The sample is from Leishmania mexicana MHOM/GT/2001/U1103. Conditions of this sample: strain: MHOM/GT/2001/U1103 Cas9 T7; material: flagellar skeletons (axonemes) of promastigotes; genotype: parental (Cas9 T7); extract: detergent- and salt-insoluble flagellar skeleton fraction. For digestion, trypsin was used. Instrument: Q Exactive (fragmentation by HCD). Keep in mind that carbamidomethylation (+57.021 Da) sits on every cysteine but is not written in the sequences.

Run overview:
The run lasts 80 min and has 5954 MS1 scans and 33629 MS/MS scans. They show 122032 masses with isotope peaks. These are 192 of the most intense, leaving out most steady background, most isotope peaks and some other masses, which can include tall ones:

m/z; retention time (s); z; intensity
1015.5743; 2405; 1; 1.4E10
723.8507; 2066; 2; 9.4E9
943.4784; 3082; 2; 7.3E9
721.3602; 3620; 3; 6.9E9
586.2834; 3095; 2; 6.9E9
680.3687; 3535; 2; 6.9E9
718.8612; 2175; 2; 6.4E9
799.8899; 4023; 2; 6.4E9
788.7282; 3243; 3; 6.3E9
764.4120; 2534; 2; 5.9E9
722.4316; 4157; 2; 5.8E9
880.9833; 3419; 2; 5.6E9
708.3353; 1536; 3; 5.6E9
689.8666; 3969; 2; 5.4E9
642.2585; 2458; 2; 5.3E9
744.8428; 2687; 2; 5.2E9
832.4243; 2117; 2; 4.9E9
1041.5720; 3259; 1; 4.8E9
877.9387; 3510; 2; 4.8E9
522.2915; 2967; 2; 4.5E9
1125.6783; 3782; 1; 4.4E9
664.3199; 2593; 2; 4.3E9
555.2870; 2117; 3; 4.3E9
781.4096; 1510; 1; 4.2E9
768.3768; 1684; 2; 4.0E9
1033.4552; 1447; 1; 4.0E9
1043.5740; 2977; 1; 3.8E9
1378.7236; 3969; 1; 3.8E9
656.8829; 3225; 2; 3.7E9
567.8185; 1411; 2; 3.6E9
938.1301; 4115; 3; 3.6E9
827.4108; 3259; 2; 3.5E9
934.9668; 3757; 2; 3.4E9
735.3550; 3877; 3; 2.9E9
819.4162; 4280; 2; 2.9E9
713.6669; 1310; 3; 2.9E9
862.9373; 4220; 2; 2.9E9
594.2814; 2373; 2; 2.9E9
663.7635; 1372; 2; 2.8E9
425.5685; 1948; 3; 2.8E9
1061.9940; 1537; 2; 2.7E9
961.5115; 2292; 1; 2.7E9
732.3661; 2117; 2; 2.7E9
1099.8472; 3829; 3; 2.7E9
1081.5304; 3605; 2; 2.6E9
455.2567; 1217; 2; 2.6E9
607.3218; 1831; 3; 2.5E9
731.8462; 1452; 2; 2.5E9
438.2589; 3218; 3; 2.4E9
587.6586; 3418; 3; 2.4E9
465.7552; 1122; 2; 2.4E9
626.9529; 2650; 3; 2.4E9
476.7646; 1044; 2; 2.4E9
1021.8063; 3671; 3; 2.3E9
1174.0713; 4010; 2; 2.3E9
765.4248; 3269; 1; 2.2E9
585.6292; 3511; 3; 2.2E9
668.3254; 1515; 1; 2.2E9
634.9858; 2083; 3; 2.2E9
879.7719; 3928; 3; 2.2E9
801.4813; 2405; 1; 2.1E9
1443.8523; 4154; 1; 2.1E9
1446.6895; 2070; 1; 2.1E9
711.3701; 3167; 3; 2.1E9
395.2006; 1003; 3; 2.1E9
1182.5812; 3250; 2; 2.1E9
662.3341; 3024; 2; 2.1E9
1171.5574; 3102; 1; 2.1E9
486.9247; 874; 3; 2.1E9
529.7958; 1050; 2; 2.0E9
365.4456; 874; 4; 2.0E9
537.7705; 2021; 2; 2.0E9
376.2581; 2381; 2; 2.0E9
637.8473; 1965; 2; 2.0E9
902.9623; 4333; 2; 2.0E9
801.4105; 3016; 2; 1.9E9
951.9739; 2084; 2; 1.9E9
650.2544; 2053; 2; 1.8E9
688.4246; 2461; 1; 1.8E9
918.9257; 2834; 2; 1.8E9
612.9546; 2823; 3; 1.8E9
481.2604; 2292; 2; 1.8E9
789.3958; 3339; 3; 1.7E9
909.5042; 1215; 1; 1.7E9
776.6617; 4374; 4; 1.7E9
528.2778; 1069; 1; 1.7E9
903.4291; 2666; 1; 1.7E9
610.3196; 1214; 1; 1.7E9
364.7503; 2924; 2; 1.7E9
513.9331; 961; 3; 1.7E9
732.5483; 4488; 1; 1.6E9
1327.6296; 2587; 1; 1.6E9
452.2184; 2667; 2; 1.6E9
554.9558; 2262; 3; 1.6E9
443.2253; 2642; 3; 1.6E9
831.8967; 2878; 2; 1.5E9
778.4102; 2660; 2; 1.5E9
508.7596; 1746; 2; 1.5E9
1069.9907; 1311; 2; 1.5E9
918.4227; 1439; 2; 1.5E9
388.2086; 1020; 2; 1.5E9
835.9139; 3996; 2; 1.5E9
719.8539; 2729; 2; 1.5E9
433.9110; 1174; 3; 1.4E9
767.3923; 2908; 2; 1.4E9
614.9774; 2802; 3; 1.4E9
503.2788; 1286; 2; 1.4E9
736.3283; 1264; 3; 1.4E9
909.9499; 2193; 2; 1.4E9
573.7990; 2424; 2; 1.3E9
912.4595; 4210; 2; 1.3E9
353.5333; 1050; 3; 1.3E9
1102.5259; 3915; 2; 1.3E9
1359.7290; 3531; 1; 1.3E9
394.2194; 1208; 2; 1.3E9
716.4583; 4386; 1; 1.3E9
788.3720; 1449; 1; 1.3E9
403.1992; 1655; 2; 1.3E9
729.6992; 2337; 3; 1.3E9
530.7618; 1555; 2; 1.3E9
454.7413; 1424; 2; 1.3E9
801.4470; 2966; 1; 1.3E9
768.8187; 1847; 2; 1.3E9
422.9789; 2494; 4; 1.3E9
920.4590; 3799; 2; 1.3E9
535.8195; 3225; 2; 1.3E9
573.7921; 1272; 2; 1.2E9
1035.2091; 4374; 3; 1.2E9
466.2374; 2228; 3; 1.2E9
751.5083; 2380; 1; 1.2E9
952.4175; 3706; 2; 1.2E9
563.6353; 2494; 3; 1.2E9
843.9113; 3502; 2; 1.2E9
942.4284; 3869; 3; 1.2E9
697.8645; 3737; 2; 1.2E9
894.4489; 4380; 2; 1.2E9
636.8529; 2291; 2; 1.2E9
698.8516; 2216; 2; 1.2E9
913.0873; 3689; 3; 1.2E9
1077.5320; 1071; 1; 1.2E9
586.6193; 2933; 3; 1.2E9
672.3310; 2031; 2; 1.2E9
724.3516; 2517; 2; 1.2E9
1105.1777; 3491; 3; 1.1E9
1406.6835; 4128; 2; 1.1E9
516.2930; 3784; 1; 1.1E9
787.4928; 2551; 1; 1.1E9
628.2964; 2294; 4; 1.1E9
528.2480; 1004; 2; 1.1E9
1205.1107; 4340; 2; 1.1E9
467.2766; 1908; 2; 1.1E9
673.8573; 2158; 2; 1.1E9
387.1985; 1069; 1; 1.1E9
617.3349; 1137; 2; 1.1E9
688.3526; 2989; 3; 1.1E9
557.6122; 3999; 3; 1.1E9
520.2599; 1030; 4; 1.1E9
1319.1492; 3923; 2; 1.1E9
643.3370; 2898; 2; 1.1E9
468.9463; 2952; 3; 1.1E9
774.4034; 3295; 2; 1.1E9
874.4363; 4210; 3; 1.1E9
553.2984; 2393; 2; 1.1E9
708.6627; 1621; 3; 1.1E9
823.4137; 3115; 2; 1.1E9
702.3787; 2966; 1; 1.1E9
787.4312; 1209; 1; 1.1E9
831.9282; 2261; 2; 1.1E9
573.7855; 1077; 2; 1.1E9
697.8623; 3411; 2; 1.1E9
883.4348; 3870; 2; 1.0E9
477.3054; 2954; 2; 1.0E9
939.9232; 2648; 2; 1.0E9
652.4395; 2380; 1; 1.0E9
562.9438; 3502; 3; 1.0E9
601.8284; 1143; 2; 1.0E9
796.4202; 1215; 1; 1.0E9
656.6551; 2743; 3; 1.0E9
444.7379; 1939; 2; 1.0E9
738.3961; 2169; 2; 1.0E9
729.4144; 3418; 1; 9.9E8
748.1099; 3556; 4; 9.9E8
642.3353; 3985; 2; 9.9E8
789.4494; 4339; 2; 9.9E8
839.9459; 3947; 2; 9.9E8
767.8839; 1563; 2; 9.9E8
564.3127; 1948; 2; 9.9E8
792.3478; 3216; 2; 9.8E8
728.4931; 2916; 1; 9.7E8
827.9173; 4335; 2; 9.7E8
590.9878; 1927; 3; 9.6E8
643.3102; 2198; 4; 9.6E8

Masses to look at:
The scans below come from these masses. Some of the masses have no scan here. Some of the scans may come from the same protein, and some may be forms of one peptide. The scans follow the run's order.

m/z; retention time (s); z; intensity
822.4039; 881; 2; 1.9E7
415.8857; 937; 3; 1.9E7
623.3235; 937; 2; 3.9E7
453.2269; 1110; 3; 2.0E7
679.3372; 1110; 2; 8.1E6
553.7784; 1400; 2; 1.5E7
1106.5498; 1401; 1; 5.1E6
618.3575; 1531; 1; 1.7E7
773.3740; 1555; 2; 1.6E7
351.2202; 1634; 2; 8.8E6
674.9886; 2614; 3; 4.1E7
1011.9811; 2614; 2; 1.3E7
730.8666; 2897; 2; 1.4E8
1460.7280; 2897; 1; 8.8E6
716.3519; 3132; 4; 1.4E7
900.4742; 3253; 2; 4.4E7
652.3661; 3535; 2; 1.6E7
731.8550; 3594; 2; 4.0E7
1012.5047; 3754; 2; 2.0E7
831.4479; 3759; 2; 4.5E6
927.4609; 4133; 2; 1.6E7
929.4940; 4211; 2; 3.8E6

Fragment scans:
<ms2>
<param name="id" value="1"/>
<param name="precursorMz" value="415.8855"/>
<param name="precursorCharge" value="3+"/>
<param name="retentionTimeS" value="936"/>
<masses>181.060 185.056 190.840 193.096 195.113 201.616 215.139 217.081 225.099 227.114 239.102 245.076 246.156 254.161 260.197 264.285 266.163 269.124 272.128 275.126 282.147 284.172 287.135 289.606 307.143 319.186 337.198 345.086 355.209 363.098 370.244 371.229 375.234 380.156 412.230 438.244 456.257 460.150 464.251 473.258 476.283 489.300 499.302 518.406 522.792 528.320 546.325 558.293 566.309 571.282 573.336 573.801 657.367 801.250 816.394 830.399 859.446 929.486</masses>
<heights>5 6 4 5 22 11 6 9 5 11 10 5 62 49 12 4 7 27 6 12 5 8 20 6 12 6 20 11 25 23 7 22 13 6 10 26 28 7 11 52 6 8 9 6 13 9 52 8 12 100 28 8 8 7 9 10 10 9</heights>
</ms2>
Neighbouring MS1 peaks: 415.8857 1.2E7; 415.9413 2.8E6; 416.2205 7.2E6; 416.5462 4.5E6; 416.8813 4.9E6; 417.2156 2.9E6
Marked peaks: b(5) (571.282) | y(5) (546.325) | b(2) (254.161) | b(4) (456.257) | int GTQ-18 (269.124) | b(4)-18 (438.244) | b(3) (355.209) | y(3)-17 (371.229) | b(3)-18 (337.198) | int GTQ (287.135) | y(2) (260.197) | y(4) (489.300) | y(3)-18 (370.244)
Call: RPTTDEGTQLK, probability 0.99
Protein: TOG domain-containing protein (LMXM_18_0820, E9ARL9)

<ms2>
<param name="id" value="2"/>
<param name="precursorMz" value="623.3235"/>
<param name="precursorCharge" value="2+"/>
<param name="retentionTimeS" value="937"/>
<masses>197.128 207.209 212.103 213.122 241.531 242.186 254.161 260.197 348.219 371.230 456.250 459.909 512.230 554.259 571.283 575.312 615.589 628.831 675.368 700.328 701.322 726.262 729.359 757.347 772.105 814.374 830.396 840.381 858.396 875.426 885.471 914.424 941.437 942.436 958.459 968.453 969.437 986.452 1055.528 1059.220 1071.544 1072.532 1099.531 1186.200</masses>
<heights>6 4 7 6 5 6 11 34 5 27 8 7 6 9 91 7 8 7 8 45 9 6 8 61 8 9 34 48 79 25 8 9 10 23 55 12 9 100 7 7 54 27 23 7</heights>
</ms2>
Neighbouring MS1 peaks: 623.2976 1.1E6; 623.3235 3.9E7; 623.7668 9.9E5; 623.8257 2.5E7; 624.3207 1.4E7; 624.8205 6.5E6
The same neutral mass as scan 1, in a different charge state and at about the same time. Shared peaks include scan 1's b(2), b(5) and y(2).
Marked peaks: b(9) (986.452) | b(5) (571.283) | b(8) (858.396) | b(7) (757.347) | a(9) (958.459) | a(10) (1071.544) | b(8)-18 (840.381) | b(6) (700.328) | y(2) (260.197) | a(8) (830.396) | y(3)-17 (371.230) | b(10) (1099.531) | b(9)-18 (968.453) | b(2) (254.161) | b(9)-17 (969.437) | b(5)-17 (554.259) | y(6) (675.368) | y(2)-18 (242.186)
Call: RPTTDEGTQLK, probability 0.99
Protein: TOG domain-containing protein (LMXM_18_0820, E9ARL9)

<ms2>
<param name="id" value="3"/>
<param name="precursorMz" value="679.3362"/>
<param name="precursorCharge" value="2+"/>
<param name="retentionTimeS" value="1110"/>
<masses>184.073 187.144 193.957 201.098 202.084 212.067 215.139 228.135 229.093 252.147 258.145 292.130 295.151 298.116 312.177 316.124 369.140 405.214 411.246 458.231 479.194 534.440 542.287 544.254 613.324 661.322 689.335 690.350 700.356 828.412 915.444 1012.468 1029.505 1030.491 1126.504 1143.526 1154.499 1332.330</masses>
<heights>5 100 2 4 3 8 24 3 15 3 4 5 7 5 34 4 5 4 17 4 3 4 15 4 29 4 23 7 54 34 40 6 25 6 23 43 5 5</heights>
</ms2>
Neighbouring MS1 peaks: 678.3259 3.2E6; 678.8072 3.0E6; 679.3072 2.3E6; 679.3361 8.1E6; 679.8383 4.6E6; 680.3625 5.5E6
Marked peaks: a(2) (187.144) | y(6) (700.356) | y(10) (1143.526) | y(8) (915.444) | y(7) (828.412) | y(2) (312.177) | y(5) (613.324) | y(9) (1029.505) | b(2) (215.139) | y(10)-17 (1126.504) | y(3) (411.246) | int NN (229.093) | y(4) (542.287) | y(2)-17 (295.151) | y(9)-17 (1012.468) | int NS-18 (184.073) | int NNS-18 (298.116) | int NNS (316.124) | int NN-28 (201.098) | y(8)^2 (458.231) | int LN (228.135) | int NS (202.084)
Call: TLNNSQSAMVHR, probability 0.99
Protein: TOG domain-containing protein (LMXM_18_0820, E9ARL9)

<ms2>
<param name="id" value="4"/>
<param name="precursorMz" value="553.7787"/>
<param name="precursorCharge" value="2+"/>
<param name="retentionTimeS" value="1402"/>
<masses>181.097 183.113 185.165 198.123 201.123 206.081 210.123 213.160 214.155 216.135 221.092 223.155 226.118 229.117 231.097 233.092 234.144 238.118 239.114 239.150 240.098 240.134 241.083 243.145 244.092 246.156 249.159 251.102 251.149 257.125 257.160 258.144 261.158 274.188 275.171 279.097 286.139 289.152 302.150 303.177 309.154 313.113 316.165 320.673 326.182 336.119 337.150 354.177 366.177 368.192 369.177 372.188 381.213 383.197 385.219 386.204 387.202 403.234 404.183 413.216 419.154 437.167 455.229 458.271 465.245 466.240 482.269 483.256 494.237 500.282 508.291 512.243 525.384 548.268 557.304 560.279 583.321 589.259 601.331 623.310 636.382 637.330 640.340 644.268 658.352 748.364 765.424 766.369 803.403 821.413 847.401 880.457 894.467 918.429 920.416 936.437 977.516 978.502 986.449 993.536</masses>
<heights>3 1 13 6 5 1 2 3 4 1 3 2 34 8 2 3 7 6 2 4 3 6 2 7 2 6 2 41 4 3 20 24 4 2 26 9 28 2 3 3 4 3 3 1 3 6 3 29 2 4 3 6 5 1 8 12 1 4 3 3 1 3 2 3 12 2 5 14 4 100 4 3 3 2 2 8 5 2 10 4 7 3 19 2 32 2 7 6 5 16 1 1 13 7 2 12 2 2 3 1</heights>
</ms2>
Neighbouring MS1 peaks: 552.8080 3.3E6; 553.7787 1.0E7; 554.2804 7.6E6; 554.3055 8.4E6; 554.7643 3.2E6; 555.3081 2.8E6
Marked peaks: y(4) (500.282) | int DY-28 (251.102) | int PQ (226.118) | y(6) (658.352) | int PQQ (354.177) | b(3) (286.139) | y(2) (275.171) | a(3) (258.144) | y(2)-18 (257.160) | y(6)-18 (640.340) | y(7) (821.413) | y(4)-17 (483.256) | y(8) (936.437) | y(3)-17 (386.204) | y(5) (601.331) | int DY (279.097) | int LD (229.117) | y(3)-18 (385.219) | y(8)-18 (918.429) | int DYG (336.119) | int PQ-28 (198.123) | int LD-28 (201.123) | y(7)-18 (803.403) | y(4)-18 (482.269) | y(5)-18 (583.321) | y(3) (403.234) | int YG (221.092) | int QQ (257.125) | int DYGT (437.167) | b(6)-18 (589.259) | y(6)-18^2 (320.673)
Call: GLDYGTPQQK, probability 0.99
Protein: TOG domain-containing protein (LMXM_18_0820, E9ARL9)
Probably mixed in: LVEEGIYRK/2 at m/z 553.81, with b(2) (213.160) | y(5) (636.382) | y(6) (765.424) | y(7) (894.467) | y(8) (993.536)

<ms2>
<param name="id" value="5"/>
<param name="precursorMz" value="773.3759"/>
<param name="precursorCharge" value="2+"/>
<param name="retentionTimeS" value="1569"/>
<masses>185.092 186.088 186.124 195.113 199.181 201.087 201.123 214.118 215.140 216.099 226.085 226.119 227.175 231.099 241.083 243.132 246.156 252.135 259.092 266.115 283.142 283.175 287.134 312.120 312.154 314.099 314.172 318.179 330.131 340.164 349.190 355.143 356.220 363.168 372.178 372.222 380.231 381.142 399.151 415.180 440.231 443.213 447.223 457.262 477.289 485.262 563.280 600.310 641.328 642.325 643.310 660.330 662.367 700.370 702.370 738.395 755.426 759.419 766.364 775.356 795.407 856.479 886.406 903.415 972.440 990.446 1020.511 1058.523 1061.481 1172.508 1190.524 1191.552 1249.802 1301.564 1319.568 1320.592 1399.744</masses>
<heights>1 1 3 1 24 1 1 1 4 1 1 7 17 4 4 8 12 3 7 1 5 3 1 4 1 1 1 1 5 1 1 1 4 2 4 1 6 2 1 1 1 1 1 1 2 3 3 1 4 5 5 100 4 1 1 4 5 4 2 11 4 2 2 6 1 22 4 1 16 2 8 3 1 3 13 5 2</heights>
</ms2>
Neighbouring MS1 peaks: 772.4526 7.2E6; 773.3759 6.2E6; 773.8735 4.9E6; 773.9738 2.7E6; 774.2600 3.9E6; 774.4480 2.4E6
Marked peaks: y(6) (660.330) | a(2) (199.181) | y(9) (990.446) | b(2) (227.175) | y(10) (1061.481) | y(12) (1319.568) | y(2) (246.156) | y(7) (775.356) | int LE (243.132) | y(11) (1190.524) | int EE (259.092) | y(8) (903.415) | int EEA (330.131) | y(6)-18 (642.325) | int LE-28 (215.140) | int EEA-18 (312.120) | int LEE (372.178) | int TE (231.099) | int EE-18 (241.083) | b(3) (356.220) | b(4) (485.262) | y(5) (563.280) | y(12)-18 (1301.564) | b(8) (886.406) | y(11)-18 (1172.508) | int PS (185.092) | int EA (201.087) | a(4) (457.262) | int LEEA (443.213) | int SQ (216.099) | int PSTE (415.180) | y(9)-18 (972.440) | int ASQ (287.134)
Call: LLEEASQDPSTEAR, probability 0.99
Protein: TOG domain-containing protein (LMXM_18_0820, E9ARL9)

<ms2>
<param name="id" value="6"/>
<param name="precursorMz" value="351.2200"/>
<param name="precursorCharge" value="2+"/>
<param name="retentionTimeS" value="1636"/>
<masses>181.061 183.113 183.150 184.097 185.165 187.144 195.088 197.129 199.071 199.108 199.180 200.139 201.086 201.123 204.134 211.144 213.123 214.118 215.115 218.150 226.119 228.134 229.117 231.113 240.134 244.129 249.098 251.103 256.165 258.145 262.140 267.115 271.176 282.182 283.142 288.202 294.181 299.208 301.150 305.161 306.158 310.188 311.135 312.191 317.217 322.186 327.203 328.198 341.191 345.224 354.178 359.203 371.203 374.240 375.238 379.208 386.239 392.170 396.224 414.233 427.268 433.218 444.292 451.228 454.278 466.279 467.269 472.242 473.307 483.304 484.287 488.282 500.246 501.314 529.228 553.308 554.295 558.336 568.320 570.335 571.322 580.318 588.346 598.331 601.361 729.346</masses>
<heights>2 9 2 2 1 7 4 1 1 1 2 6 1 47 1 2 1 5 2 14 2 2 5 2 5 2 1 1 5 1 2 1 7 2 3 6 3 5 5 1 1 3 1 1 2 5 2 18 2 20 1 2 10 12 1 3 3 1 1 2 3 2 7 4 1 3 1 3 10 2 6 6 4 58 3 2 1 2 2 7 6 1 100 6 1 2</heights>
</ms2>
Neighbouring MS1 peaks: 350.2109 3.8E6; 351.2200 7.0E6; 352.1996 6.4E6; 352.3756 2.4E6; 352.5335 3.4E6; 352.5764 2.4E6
Marked peaks: y(6) (588.346) | y(5) (501.314) | b(2) (201.123) | y(3) (345.224) | y(3)-17 (328.198) | b(2)-18 (183.113) | y(6)-18 (570.335) | y(2)-17 (271.176) | y(4) (444.292) | y(5)-17 (484.287) | y(6)-17 (571.322) | y(2) (288.202) | b(3)-18 (240.134) | int GVG (214.118) | int SGVG (301.150) | a(5) (386.239) | y(4)-17 (427.268) | int GVGL (327.203) | int SGV (244.129) | int SGV-18 (226.119) | b(5) (414.233) | b(3) (258.145) | b(5)-18 (396.224)
Call: LSGVGLR, probability 0.99
Protein: TOG domain-containing protein (LMXM_18_0820, E9ARL9)

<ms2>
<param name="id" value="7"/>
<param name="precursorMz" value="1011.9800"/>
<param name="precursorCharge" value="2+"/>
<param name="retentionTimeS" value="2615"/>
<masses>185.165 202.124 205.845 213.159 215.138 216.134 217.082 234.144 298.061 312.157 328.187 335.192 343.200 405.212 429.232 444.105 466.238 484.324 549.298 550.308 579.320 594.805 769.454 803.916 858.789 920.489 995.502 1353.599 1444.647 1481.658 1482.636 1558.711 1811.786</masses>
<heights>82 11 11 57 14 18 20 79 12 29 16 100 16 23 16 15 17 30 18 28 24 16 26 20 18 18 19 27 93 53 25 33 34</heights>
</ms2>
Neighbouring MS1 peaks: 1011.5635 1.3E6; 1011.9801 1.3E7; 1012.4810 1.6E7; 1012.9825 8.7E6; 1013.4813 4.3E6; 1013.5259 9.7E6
Marked peaks: y(3) (335.192) | b(12) (1444.647) | a(2) (185.165) | y(2) (234.144) | b(2) (213.159) | y(12) (1481.658) | y(5) (579.320) | int DT (217.082) | y(2)-18 (216.134) | y(4) (466.238) | b(4) (429.232) | b(3) (328.187) | int TL (215.138)
Call: VLDTLEDEEREDIMTSK, probability 0.99
Protein: TOG domain-containing protein (LMXM_18_0820, E9ARL9)

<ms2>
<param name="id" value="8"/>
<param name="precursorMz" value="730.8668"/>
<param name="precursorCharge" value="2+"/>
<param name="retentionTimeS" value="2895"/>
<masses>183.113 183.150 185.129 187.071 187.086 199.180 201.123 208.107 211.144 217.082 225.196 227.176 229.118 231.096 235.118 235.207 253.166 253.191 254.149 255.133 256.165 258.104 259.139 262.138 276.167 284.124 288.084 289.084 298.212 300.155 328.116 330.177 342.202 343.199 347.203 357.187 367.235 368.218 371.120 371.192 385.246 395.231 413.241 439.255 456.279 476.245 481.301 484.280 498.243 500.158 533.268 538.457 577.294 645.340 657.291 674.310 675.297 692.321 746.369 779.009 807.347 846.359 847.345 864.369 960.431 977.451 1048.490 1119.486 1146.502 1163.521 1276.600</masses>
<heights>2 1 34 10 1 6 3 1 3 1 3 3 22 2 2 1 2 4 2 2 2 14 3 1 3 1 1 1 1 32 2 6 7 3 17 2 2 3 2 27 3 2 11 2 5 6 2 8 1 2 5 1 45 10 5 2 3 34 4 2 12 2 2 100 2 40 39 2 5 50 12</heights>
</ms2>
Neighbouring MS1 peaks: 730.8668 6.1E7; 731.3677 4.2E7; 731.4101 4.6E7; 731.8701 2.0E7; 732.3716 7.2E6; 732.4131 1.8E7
Marked peaks: y(8) (864.369) | y(11) (1163.521) | y(5) (577.294) | y(9) (977.451) | y(10) (1048.490) | b(2) (185.129) | y(6) (692.321) | int IDA (300.155) | int ID (229.118) | y(3) (347.203) | y(7) (807.347) | y(12) (1276.600) | b(4) (413.241) | int DA (187.071) | b(5) (484.280) | int LID (342.202) | y(4) (476.245) | int LI-28 (199.180) | y(3)-17 (330.177) | a(5) (456.279) | y(2)-17 (259.139) | y(6)-17 (675.297) | y(2) (276.167) | a(4) (385.246) | int ID-28 (201.123) | int LI (227.176) | b(4)-18 (395.231) | y(8)-17 (847.345) | y(6)-18 (674.310) | y(8)-18 (846.359) | y(9)-17 (960.431) | int TE (231.096) | int DT (217.082) | b(3) (298.212) | int GDD (288.084)
Call: ALIDALGDDTEATR, probability 0.99
Protein: TOG domain-containing protein (LMXM_18_0820, E9ARL9)

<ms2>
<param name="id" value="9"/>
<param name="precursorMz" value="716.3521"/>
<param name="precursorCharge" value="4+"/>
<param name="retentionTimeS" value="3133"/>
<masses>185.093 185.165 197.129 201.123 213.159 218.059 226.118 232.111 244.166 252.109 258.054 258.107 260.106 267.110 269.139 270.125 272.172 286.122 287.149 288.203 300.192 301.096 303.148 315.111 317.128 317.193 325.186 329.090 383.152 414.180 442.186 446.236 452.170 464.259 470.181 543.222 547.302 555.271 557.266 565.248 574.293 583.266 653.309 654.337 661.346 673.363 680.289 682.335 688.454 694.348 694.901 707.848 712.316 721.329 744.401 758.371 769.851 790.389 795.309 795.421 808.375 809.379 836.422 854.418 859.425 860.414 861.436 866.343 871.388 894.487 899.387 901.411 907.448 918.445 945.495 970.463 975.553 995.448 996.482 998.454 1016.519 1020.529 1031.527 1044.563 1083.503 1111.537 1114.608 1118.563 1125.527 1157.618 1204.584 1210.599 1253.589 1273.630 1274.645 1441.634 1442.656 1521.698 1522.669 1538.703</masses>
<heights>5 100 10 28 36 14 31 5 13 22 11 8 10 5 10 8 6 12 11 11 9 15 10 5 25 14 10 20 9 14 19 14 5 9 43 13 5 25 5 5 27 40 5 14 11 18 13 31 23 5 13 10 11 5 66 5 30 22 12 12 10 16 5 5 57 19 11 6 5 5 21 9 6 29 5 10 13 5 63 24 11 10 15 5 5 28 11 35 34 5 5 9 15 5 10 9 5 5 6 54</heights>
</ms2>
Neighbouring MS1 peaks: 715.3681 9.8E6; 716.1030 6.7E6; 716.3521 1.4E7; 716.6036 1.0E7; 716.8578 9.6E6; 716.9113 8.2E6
Marked peaks: a(2) (185.165) | y(7) (744.401) | y(9) (996.482) | y(8) (859.425) | y(14) (1538.703) | b(2) (213.159) | y(10) (1125.527) | b(7) (682.335) | y(14)^2 (769.851) | b(11) (1111.537) | y(5) (574.293) | int VGC (317.128) | int GGH (252.109) | b(17)-17^2 (860.414) | y(6) (673.363) | y(11) (1253.589) | a(7) (654.337) | int GC (218.059) | y(4) (446.236) | int PGMQ (414.180) | y(3) (317.193) | int PGMQE (543.222) | int PGM (286.122) | b(8) (795.421) | y(13)-18^2 (712.316) | int CV (260.106) | y(13) (1441.634) | b(3) (300.192) | int MGGH (383.152) | b(12) (1210.599) | int QE (258.107) | y(13)^2 (721.329) | b(9) (894.487) | int CV-28 (232.111) | int EH (267.110) | y(5)-17 (557.266)
Call: LVSMGGHIVGCVLPGMQEHDAVQEAAR via the M+1 peak, probability 0.99
Protein: TOG domain-containing protein (LMXM_18_0820, E9ARL9)

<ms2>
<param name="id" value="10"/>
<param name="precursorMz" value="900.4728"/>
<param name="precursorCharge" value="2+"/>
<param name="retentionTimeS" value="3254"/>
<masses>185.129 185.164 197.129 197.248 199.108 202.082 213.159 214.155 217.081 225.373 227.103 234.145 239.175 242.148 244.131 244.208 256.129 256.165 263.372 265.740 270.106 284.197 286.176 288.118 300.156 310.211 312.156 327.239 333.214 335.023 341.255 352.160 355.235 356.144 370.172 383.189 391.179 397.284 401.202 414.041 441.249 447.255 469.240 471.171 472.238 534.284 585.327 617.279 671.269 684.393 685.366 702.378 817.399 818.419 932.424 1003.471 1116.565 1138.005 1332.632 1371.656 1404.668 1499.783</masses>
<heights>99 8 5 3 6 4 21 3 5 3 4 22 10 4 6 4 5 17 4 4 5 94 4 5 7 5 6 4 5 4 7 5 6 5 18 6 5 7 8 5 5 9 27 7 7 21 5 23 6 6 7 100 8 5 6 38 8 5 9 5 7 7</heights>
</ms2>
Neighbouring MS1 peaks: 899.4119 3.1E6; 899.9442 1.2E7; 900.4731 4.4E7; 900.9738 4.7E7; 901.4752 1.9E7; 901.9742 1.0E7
Marked peaks: y(7) (702.378) | b(2) (185.129) | b(3) (284.197) | y(10) (1003.471) | int PASNV (469.240) | y(2) (234.145) | y(5) (534.284) | int LV (213.159) | int PASN (370.172) | y(4) (447.255) | y(13) (1332.632) | y(8) (817.399) | int LADT (401.202) | y(11) (1116.565) | int LV-28 (185.164) | b(4) (397.284) | int LAD (300.156) | b(7) (684.393) | y(9) (932.424) | int PAS (256.129) | y(3) (333.214) | int ADT (288.118) | int DT (217.081) | int SN (202.082) | int TLA (286.176)
Call: ALVLADTLADDPASNVSK, probability 0.99
Protein: TOG domain-containing protein (LMXM_18_0820, E9ARL9)

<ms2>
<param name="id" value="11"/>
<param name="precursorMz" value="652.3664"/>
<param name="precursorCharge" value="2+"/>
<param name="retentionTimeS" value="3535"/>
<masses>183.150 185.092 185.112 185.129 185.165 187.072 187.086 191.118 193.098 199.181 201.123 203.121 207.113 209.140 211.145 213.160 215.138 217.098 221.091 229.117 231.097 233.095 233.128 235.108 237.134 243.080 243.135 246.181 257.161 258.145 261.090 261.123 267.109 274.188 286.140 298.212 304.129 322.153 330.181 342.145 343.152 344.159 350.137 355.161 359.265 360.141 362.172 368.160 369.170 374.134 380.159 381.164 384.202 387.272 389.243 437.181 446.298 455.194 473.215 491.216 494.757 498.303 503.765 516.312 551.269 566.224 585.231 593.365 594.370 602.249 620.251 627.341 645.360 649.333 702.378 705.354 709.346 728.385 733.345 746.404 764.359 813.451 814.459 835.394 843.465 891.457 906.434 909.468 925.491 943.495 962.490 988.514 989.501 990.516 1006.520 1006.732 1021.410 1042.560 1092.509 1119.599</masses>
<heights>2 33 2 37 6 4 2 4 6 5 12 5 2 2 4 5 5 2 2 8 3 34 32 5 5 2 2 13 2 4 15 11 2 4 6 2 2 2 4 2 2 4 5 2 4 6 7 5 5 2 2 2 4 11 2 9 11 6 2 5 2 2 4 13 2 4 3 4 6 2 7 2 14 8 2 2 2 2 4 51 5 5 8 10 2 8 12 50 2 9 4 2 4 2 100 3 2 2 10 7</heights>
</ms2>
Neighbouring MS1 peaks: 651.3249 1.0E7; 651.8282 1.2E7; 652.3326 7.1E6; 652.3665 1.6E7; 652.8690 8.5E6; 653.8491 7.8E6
Marked peaks: y(8) (1006.520) | y(6) (746.404) | y(7) (909.468) | b(2) (185.129) | int PY-28 (233.128) | y(5) (645.360) | y(4) (516.312) | int PY (261.123) | y(3) (387.272) | y(7)-18 (891.457) | y(9) (1119.599) | int PYT (362.172) | int LV-28 (185.165) | int TEE (360.141) | int PYTE (491.216) | int LV (213.160) | int EL-28 (215.138) | y(8)-17 (989.501) | int PYTEEL (733.345) | int PYT-18 (344.159) | y(8)^2 (503.765) | int LP (211.145) | y(2) (274.188) | int TE (231.097) | int LP-28 (183.150) | int EL (243.135) | y(8)-18^2 (494.757) | y(5)-18 (627.341) | y(2)-17 (257.161) | b(3) (298.212) | y(4)-18 (498.303) | y(8)-18 (988.514)
Call: ALLPYTEELVR, probability 0.99
Protein: TOG domain-containing protein (LMXM_18_0820, E9ARL9)
Probably mixed in: EMVEGYFSIVK/2 at m/z 651.33, with y(2) (246.181) | b(2) (261.090) | y(3) (359.265) | y(4) (446.298) | y(5) (593.365) | y(7) (813.451)

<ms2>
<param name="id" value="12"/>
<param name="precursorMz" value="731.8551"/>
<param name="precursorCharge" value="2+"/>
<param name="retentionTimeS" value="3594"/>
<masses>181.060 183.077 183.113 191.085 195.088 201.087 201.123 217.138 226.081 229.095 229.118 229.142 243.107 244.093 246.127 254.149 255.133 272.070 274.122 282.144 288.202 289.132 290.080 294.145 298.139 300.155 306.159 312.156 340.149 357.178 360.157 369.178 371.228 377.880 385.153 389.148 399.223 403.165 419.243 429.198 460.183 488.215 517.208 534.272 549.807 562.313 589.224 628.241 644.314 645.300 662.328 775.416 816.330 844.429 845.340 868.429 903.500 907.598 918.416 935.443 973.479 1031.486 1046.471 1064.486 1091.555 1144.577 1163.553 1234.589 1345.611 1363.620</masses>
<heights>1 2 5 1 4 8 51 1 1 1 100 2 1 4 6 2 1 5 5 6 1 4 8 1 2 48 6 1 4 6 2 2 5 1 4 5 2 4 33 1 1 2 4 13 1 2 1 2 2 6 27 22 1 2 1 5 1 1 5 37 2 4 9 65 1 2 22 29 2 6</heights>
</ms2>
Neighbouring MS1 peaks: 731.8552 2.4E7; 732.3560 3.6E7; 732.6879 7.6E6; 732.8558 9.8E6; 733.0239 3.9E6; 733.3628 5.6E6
Marked peaks: b(2) (229.118) | y(8) (1064.486) | a(2) (201.123) | b(3) (300.155) | y(7) (935.443) | y(3) (419.243) | y(10) (1234.589) | y(5) (662.328) | y(9) (1163.553) | y(6) (775.416) | y(4) (534.272) | y(8)-18 (1046.471) | int EC (290.080) | int EA (201.087) | y(2) (306.159) | int CI-28 (246.127) | int IQD (357.178) | b(3)-18 (282.144) | y(5)-17 (645.300) | a(4) (371.228) | int EC-18 (272.070) | y(7)-17 (918.416) | int CI (274.122) | int VEC (389.148) | y(2)-17 (289.132) | int CIQD (517.208) | int ECI-18 (385.153) | int QD (244.093) | int ECI (403.165) | y(5)-18 (644.314) | b(4) (399.223) | int DLM (360.157) | int QDLM (488.215) | int EA-18 (183.077) | y(11)-18 (1345.611) | int EAVE (429.198) | int AVEC (460.183)
Call: VEAVECIQDLMR, probability 0.99
Protein: TOG domain-containing protein (LMXM_18_0820, E9ARL9)

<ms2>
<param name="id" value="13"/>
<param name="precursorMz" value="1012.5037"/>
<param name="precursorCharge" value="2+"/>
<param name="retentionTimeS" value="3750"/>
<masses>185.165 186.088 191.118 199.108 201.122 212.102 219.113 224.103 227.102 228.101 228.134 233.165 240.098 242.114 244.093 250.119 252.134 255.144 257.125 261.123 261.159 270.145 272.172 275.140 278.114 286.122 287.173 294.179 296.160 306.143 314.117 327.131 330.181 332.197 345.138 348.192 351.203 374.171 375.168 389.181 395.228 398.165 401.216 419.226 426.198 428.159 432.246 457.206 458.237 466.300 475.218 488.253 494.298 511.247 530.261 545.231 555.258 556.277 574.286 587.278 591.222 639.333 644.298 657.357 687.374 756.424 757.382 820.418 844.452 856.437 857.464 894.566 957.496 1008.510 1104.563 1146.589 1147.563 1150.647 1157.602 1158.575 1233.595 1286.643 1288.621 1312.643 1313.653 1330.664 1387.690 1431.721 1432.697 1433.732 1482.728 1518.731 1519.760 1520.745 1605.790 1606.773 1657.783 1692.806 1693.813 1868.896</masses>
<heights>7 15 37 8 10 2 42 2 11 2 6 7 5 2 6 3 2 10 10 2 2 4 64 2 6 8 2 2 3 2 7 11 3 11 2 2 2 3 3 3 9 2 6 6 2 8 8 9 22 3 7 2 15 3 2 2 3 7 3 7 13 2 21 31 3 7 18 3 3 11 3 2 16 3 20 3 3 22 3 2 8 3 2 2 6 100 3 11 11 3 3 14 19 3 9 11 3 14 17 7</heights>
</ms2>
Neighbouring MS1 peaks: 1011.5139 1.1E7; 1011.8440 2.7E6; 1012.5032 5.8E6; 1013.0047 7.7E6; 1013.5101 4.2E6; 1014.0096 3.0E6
Marked peaks: y(12) (1330.664) | y(2) (272.172) | b(2) (219.113) | a(2) (191.118) | y(4) (458.237) | y(6) (644.298) | y(10) (1104.563) | y(7) (757.382) | y(16) isotope (1693.813) | y(9) (957.496) | y(16) (1692.806) | y(14) (1518.731) | y(13) (1431.721) | int PE (227.102) | b(3) (332.197) | y(8) (856.437) | y(2)-17 (255.144) | int IS (201.122) | y(15) (1605.790) | int TP (199.108) | y(11) (1233.595) | int FI-28 (233.165) | y(5) (587.278) | int TPEF (475.218) | b(4) (419.226) | y(12)-17 (1313.653) | int GEG (244.093) | y(3) (401.216) | int FIS-18 (330.181) | int PEF (374.171) | int PEFTV (574.286) | int PEFTVL (687.374) | int FI (261.159) | int FIS (348.192) | b(5)-18 (488.253) | y(12)-18 (1312.643)
Call: AFISSSTPEFTVLGEGEPR, probability 0.99
Protein: TOG domain-containing protein (LMXM_18_0820, E9ARL9)

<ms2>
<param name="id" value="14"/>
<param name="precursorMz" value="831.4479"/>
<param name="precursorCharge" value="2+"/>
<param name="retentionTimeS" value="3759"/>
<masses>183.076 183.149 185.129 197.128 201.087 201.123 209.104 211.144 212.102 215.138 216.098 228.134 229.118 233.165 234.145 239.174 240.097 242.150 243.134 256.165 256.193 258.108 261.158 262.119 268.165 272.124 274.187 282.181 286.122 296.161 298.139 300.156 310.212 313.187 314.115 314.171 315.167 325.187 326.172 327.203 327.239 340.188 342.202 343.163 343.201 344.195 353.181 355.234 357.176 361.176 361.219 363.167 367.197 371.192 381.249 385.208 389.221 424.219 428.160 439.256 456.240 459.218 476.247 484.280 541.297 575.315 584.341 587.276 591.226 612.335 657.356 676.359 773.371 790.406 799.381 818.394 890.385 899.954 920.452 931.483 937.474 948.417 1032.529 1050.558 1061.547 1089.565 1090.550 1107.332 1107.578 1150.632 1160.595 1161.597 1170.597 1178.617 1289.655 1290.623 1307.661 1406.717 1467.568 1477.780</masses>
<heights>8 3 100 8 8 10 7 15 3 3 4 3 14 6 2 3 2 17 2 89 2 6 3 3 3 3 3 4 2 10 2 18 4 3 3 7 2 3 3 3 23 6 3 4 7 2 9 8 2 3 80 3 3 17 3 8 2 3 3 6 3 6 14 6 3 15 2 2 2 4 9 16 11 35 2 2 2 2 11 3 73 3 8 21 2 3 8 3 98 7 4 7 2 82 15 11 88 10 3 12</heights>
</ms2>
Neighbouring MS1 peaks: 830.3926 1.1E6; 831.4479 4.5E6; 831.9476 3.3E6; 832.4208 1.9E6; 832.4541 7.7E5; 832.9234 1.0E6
Marked peaks: b(2) (185.129) | y(10) (1107.578) | b(3) (256.165) | y(12) (1307.661) | y(11) (1178.617) | y(3) (361.219) | y(8) (937.474) | y(7) (790.406) | a(4) (327.239) | y(9) (1050.558) | int AVE (300.156) | int AAV (242.150) | int AAVE (371.192) | y(6) (676.359) | y(12)-18 (1289.655) | y(5) (575.315) | int VE (229.118) | y(4) (476.247) | y(12)-17 (1290.623) | y(8)-17 (920.452) | int TV (201.123) | y(13) (1406.717) | y(10)-17 (1090.550) | b(4) (355.234) | int EA-18 (183.076) | int EA (201.087) | y(11)-17 (1161.597) | int LF-28 (233.165) | int EAG (258.108) | y(4)-17 (459.218) | b(5) (484.280) | b(7) (612.335) | int NT (216.098) | y(2) (274.187) | y(10)-18 (1089.565) | int LF (261.158) | int FNT (363.167) | int FN (262.119) | int AGLF (389.221) | int VEAG (357.176) | int EAG-18 (240.097) | a(7) (584.341) | int NTV (315.167) | y(3)-17 (344.195)
Call: LAAVEAGLFNTVDSVR, probability 0.99
Protein: TOG domain-containing protein (LMXM_18_0820, E9ARL9)

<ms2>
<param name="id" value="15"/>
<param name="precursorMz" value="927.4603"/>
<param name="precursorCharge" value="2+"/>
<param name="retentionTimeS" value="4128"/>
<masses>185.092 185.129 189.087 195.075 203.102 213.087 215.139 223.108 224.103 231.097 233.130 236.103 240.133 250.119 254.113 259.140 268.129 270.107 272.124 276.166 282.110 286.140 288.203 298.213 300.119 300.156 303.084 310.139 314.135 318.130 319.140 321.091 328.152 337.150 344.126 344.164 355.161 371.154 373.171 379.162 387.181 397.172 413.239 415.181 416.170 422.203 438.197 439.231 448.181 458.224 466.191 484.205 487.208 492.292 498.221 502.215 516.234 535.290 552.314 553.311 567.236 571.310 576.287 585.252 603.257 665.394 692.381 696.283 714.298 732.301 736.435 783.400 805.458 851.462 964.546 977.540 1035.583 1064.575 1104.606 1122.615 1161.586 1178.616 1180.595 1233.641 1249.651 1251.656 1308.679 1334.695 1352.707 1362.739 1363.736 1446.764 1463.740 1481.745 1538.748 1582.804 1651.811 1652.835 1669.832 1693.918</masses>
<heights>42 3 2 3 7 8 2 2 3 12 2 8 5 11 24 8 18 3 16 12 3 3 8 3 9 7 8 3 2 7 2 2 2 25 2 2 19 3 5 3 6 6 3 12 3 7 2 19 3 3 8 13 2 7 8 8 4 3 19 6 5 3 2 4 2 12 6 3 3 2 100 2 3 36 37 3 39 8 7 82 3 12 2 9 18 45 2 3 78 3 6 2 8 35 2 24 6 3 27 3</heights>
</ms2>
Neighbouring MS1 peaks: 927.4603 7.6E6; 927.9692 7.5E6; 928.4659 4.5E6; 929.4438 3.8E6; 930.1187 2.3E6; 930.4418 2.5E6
Marked peaks: y(6) (736.435) | y(10) (1122.615) | y(12) (1352.707) | y(11) (1251.656) | b(2) (185.092) | y(9) (1035.583) | y(8) (964.546) | y(7) (851.462) | y(13) (1481.745) | y(15) (1669.832) | y(14) (1582.804) | b(3)-18 (254.113) | b(4)-18 (355.161) | y(3) (439.231) | y(4) (552.314) | int PST-18 (268.129) | b(3) (272.124) | b(5)-18 (484.205) | int TE (231.097) | y(5) (665.394) | y(2) (276.166) | int PSTE (415.181) | int STE-18 (300.119) | y(11)-18 (1233.641) | int TE-18 (213.087) | b(5) (502.215) | y(13)-18 (1463.740) | y(2)-17 (259.140) | int ALD (300.156) | int TE-28 (203.102) | y(3)-17 (422.203) | int STE (318.130) | y(10)-18 (1104.606) | y(15)-18 (1651.811) | b(4) (373.171) | b(6)-18 (585.252) | int LDAL (413.239) | int PST (286.140) | int ALL (298.213) | b(7)-18 (714.298) | y(4)-17 (535.290) | y(12)-18 (1334.695) | int AL (185.129) | int ST (189.087) | b(7) (732.301) | b(6) (603.257)
Call: SPSTETESALDALLYTR, probability 0.99
Protein: TOG domain-containing protein (LMXM_18_0820, E9ARL9)

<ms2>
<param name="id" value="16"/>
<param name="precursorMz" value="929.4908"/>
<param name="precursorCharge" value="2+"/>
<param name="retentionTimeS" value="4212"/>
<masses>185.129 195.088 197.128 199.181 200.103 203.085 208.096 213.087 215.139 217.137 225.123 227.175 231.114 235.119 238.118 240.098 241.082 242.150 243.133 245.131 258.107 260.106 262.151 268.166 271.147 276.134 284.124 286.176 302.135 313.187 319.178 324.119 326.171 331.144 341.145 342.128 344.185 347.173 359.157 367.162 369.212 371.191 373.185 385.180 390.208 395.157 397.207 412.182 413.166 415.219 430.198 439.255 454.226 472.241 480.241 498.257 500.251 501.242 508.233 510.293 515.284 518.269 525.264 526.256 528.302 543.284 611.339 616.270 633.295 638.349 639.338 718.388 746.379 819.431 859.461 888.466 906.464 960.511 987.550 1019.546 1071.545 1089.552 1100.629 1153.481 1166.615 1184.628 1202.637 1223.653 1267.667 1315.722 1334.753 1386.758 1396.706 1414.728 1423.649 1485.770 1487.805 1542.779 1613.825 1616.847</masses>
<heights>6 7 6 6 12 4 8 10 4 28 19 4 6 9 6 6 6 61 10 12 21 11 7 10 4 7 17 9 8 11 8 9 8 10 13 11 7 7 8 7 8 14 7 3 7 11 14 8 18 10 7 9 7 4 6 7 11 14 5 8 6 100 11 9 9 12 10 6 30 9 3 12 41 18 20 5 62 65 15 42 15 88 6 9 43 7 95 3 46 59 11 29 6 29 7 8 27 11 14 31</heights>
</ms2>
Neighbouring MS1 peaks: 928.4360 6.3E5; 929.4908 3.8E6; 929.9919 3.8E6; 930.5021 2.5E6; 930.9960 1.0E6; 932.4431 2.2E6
Marked peaks: y(4) (518.269) | y(10) (1202.637) | y(9) (1089.552) | y(8) (960.511) | b(2) (242.150) | y(11) (1315.722) | y(6) (746.379) | y(14) (1616.847) | y(5) (633.295) | y(12) (1386.758) | y(13) (1487.805) | int QE (258.107) | y(7) (859.461) | b(2)-17 (225.123) | int ETA-18 (284.124) | y(9)-18 (1071.545) | b(3) (371.191) | y(4)-17 (501.242) | int QET-18 (341.145) | b(5)-18 (525.264) | int ETAL (415.219) | int TAL-18 (268.166) | int LE (243.133) | b(5)-17 (526.256) | b(6)-18 (638.349) | int TAL (286.176) | int QET (359.157) | int ETA (302.135) | y(3)-17 (373.185) | y(2) (262.151) | b(4)-18 (454.226) | y(10)-18 (1184.628) | y(3) (390.208) | int TI-18 (197.128) | int AL (185.129) | int LL-28 (199.181) | int QE-18 (240.098) | y(5)-17 (616.270) | int TI (215.139) | b(4) (472.241) | int LL (227.175) | b(6)-17 (639.338)
Call: LQETALLETIIDQQSR, probability 0.90
Protein: TOG domain-containing protein (LMXM_18_0820, E9ARL9)

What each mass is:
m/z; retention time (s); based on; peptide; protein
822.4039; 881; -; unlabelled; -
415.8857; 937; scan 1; RPTTDEGTQLK; TOG domain-containing protein (E9ARL9)
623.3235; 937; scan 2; RPTTDEGTQLK; TOG domain-containing protein (E9ARL9)
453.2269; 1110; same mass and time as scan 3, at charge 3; TLNNSQSAMVHR; TOG domain-containing protein (E9ARL9)
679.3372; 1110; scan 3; TLNNSQSAMVHR; TOG domain-containing protein (E9ARL9)
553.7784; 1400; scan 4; GLDYGTPQQK; TOG domain-containing protein (E9ARL9)
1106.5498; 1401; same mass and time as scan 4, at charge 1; GLDYGTPQQK; TOG domain-containing protein (E9ARL9)
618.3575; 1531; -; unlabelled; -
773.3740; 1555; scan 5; LLEEASQDPSTEAR; TOG domain-containing protein (E9ARL9)
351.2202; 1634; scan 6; LSGVGLR; TOG domain-containing protein (E9ARL9)
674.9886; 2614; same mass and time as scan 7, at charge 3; VLDTLEDEEREDIMTSK; TOG domain-containing protein (E9ARL9)
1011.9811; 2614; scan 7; VLDTLEDEEREDIMTSK; TOG domain-containing protein (E9ARL9)
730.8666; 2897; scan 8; ALIDALGDDTEATR; TOG domain-containing protein (E9ARL9)
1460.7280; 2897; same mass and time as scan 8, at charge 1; ALIDALGDDTEATR; TOG domain-containing protein (E9ARL9)
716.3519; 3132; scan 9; LVSMGGHIVGCVLPGMQEHDAVQEAAR via the M+1 peak; TOG domain-containing protein (E9ARL9)
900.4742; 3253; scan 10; ALVLADTLADDPASNVSK; TOG domain-containing protein (E9ARL9)
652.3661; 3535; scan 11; ALLPYTEELVR; TOG domain-containing protein (E9ARL9)
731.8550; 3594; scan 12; VEAVECIQDLMR; TOG domain-containing protein (E9ARL9)
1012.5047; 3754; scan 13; AFISSSTPEFTVLGEGEPR; TOG domain-containing protein (E9ARL9)
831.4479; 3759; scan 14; LAAVEAGLFNTVDSVR; TOG domain-containing protein (E9ARL9)
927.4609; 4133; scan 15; SPSTETESALDALLYTR; TOG domain-containing protein (E9ARL9)
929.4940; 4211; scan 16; LQETALLETIIDQQSR; TOG domain-containing protein (E9ARL9)

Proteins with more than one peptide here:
- Scans 1, 2, 3, 4, 5, 6, 7, 8, 9, 10, 11, 12, 13, 14, 15 and 16: 15 peptides of TOG domain-containing protein (LMXM_18_0820, E9ARL9). These scans cover residues 1083-1098, 1117-1134, 1188-1198, 1308-1335, 1470-1476, 1567-1583, 1631-1655, 2024-2050, 2209-2222, 2240-2256, 2280-2298 and 2310-2331 of its 2661 residues.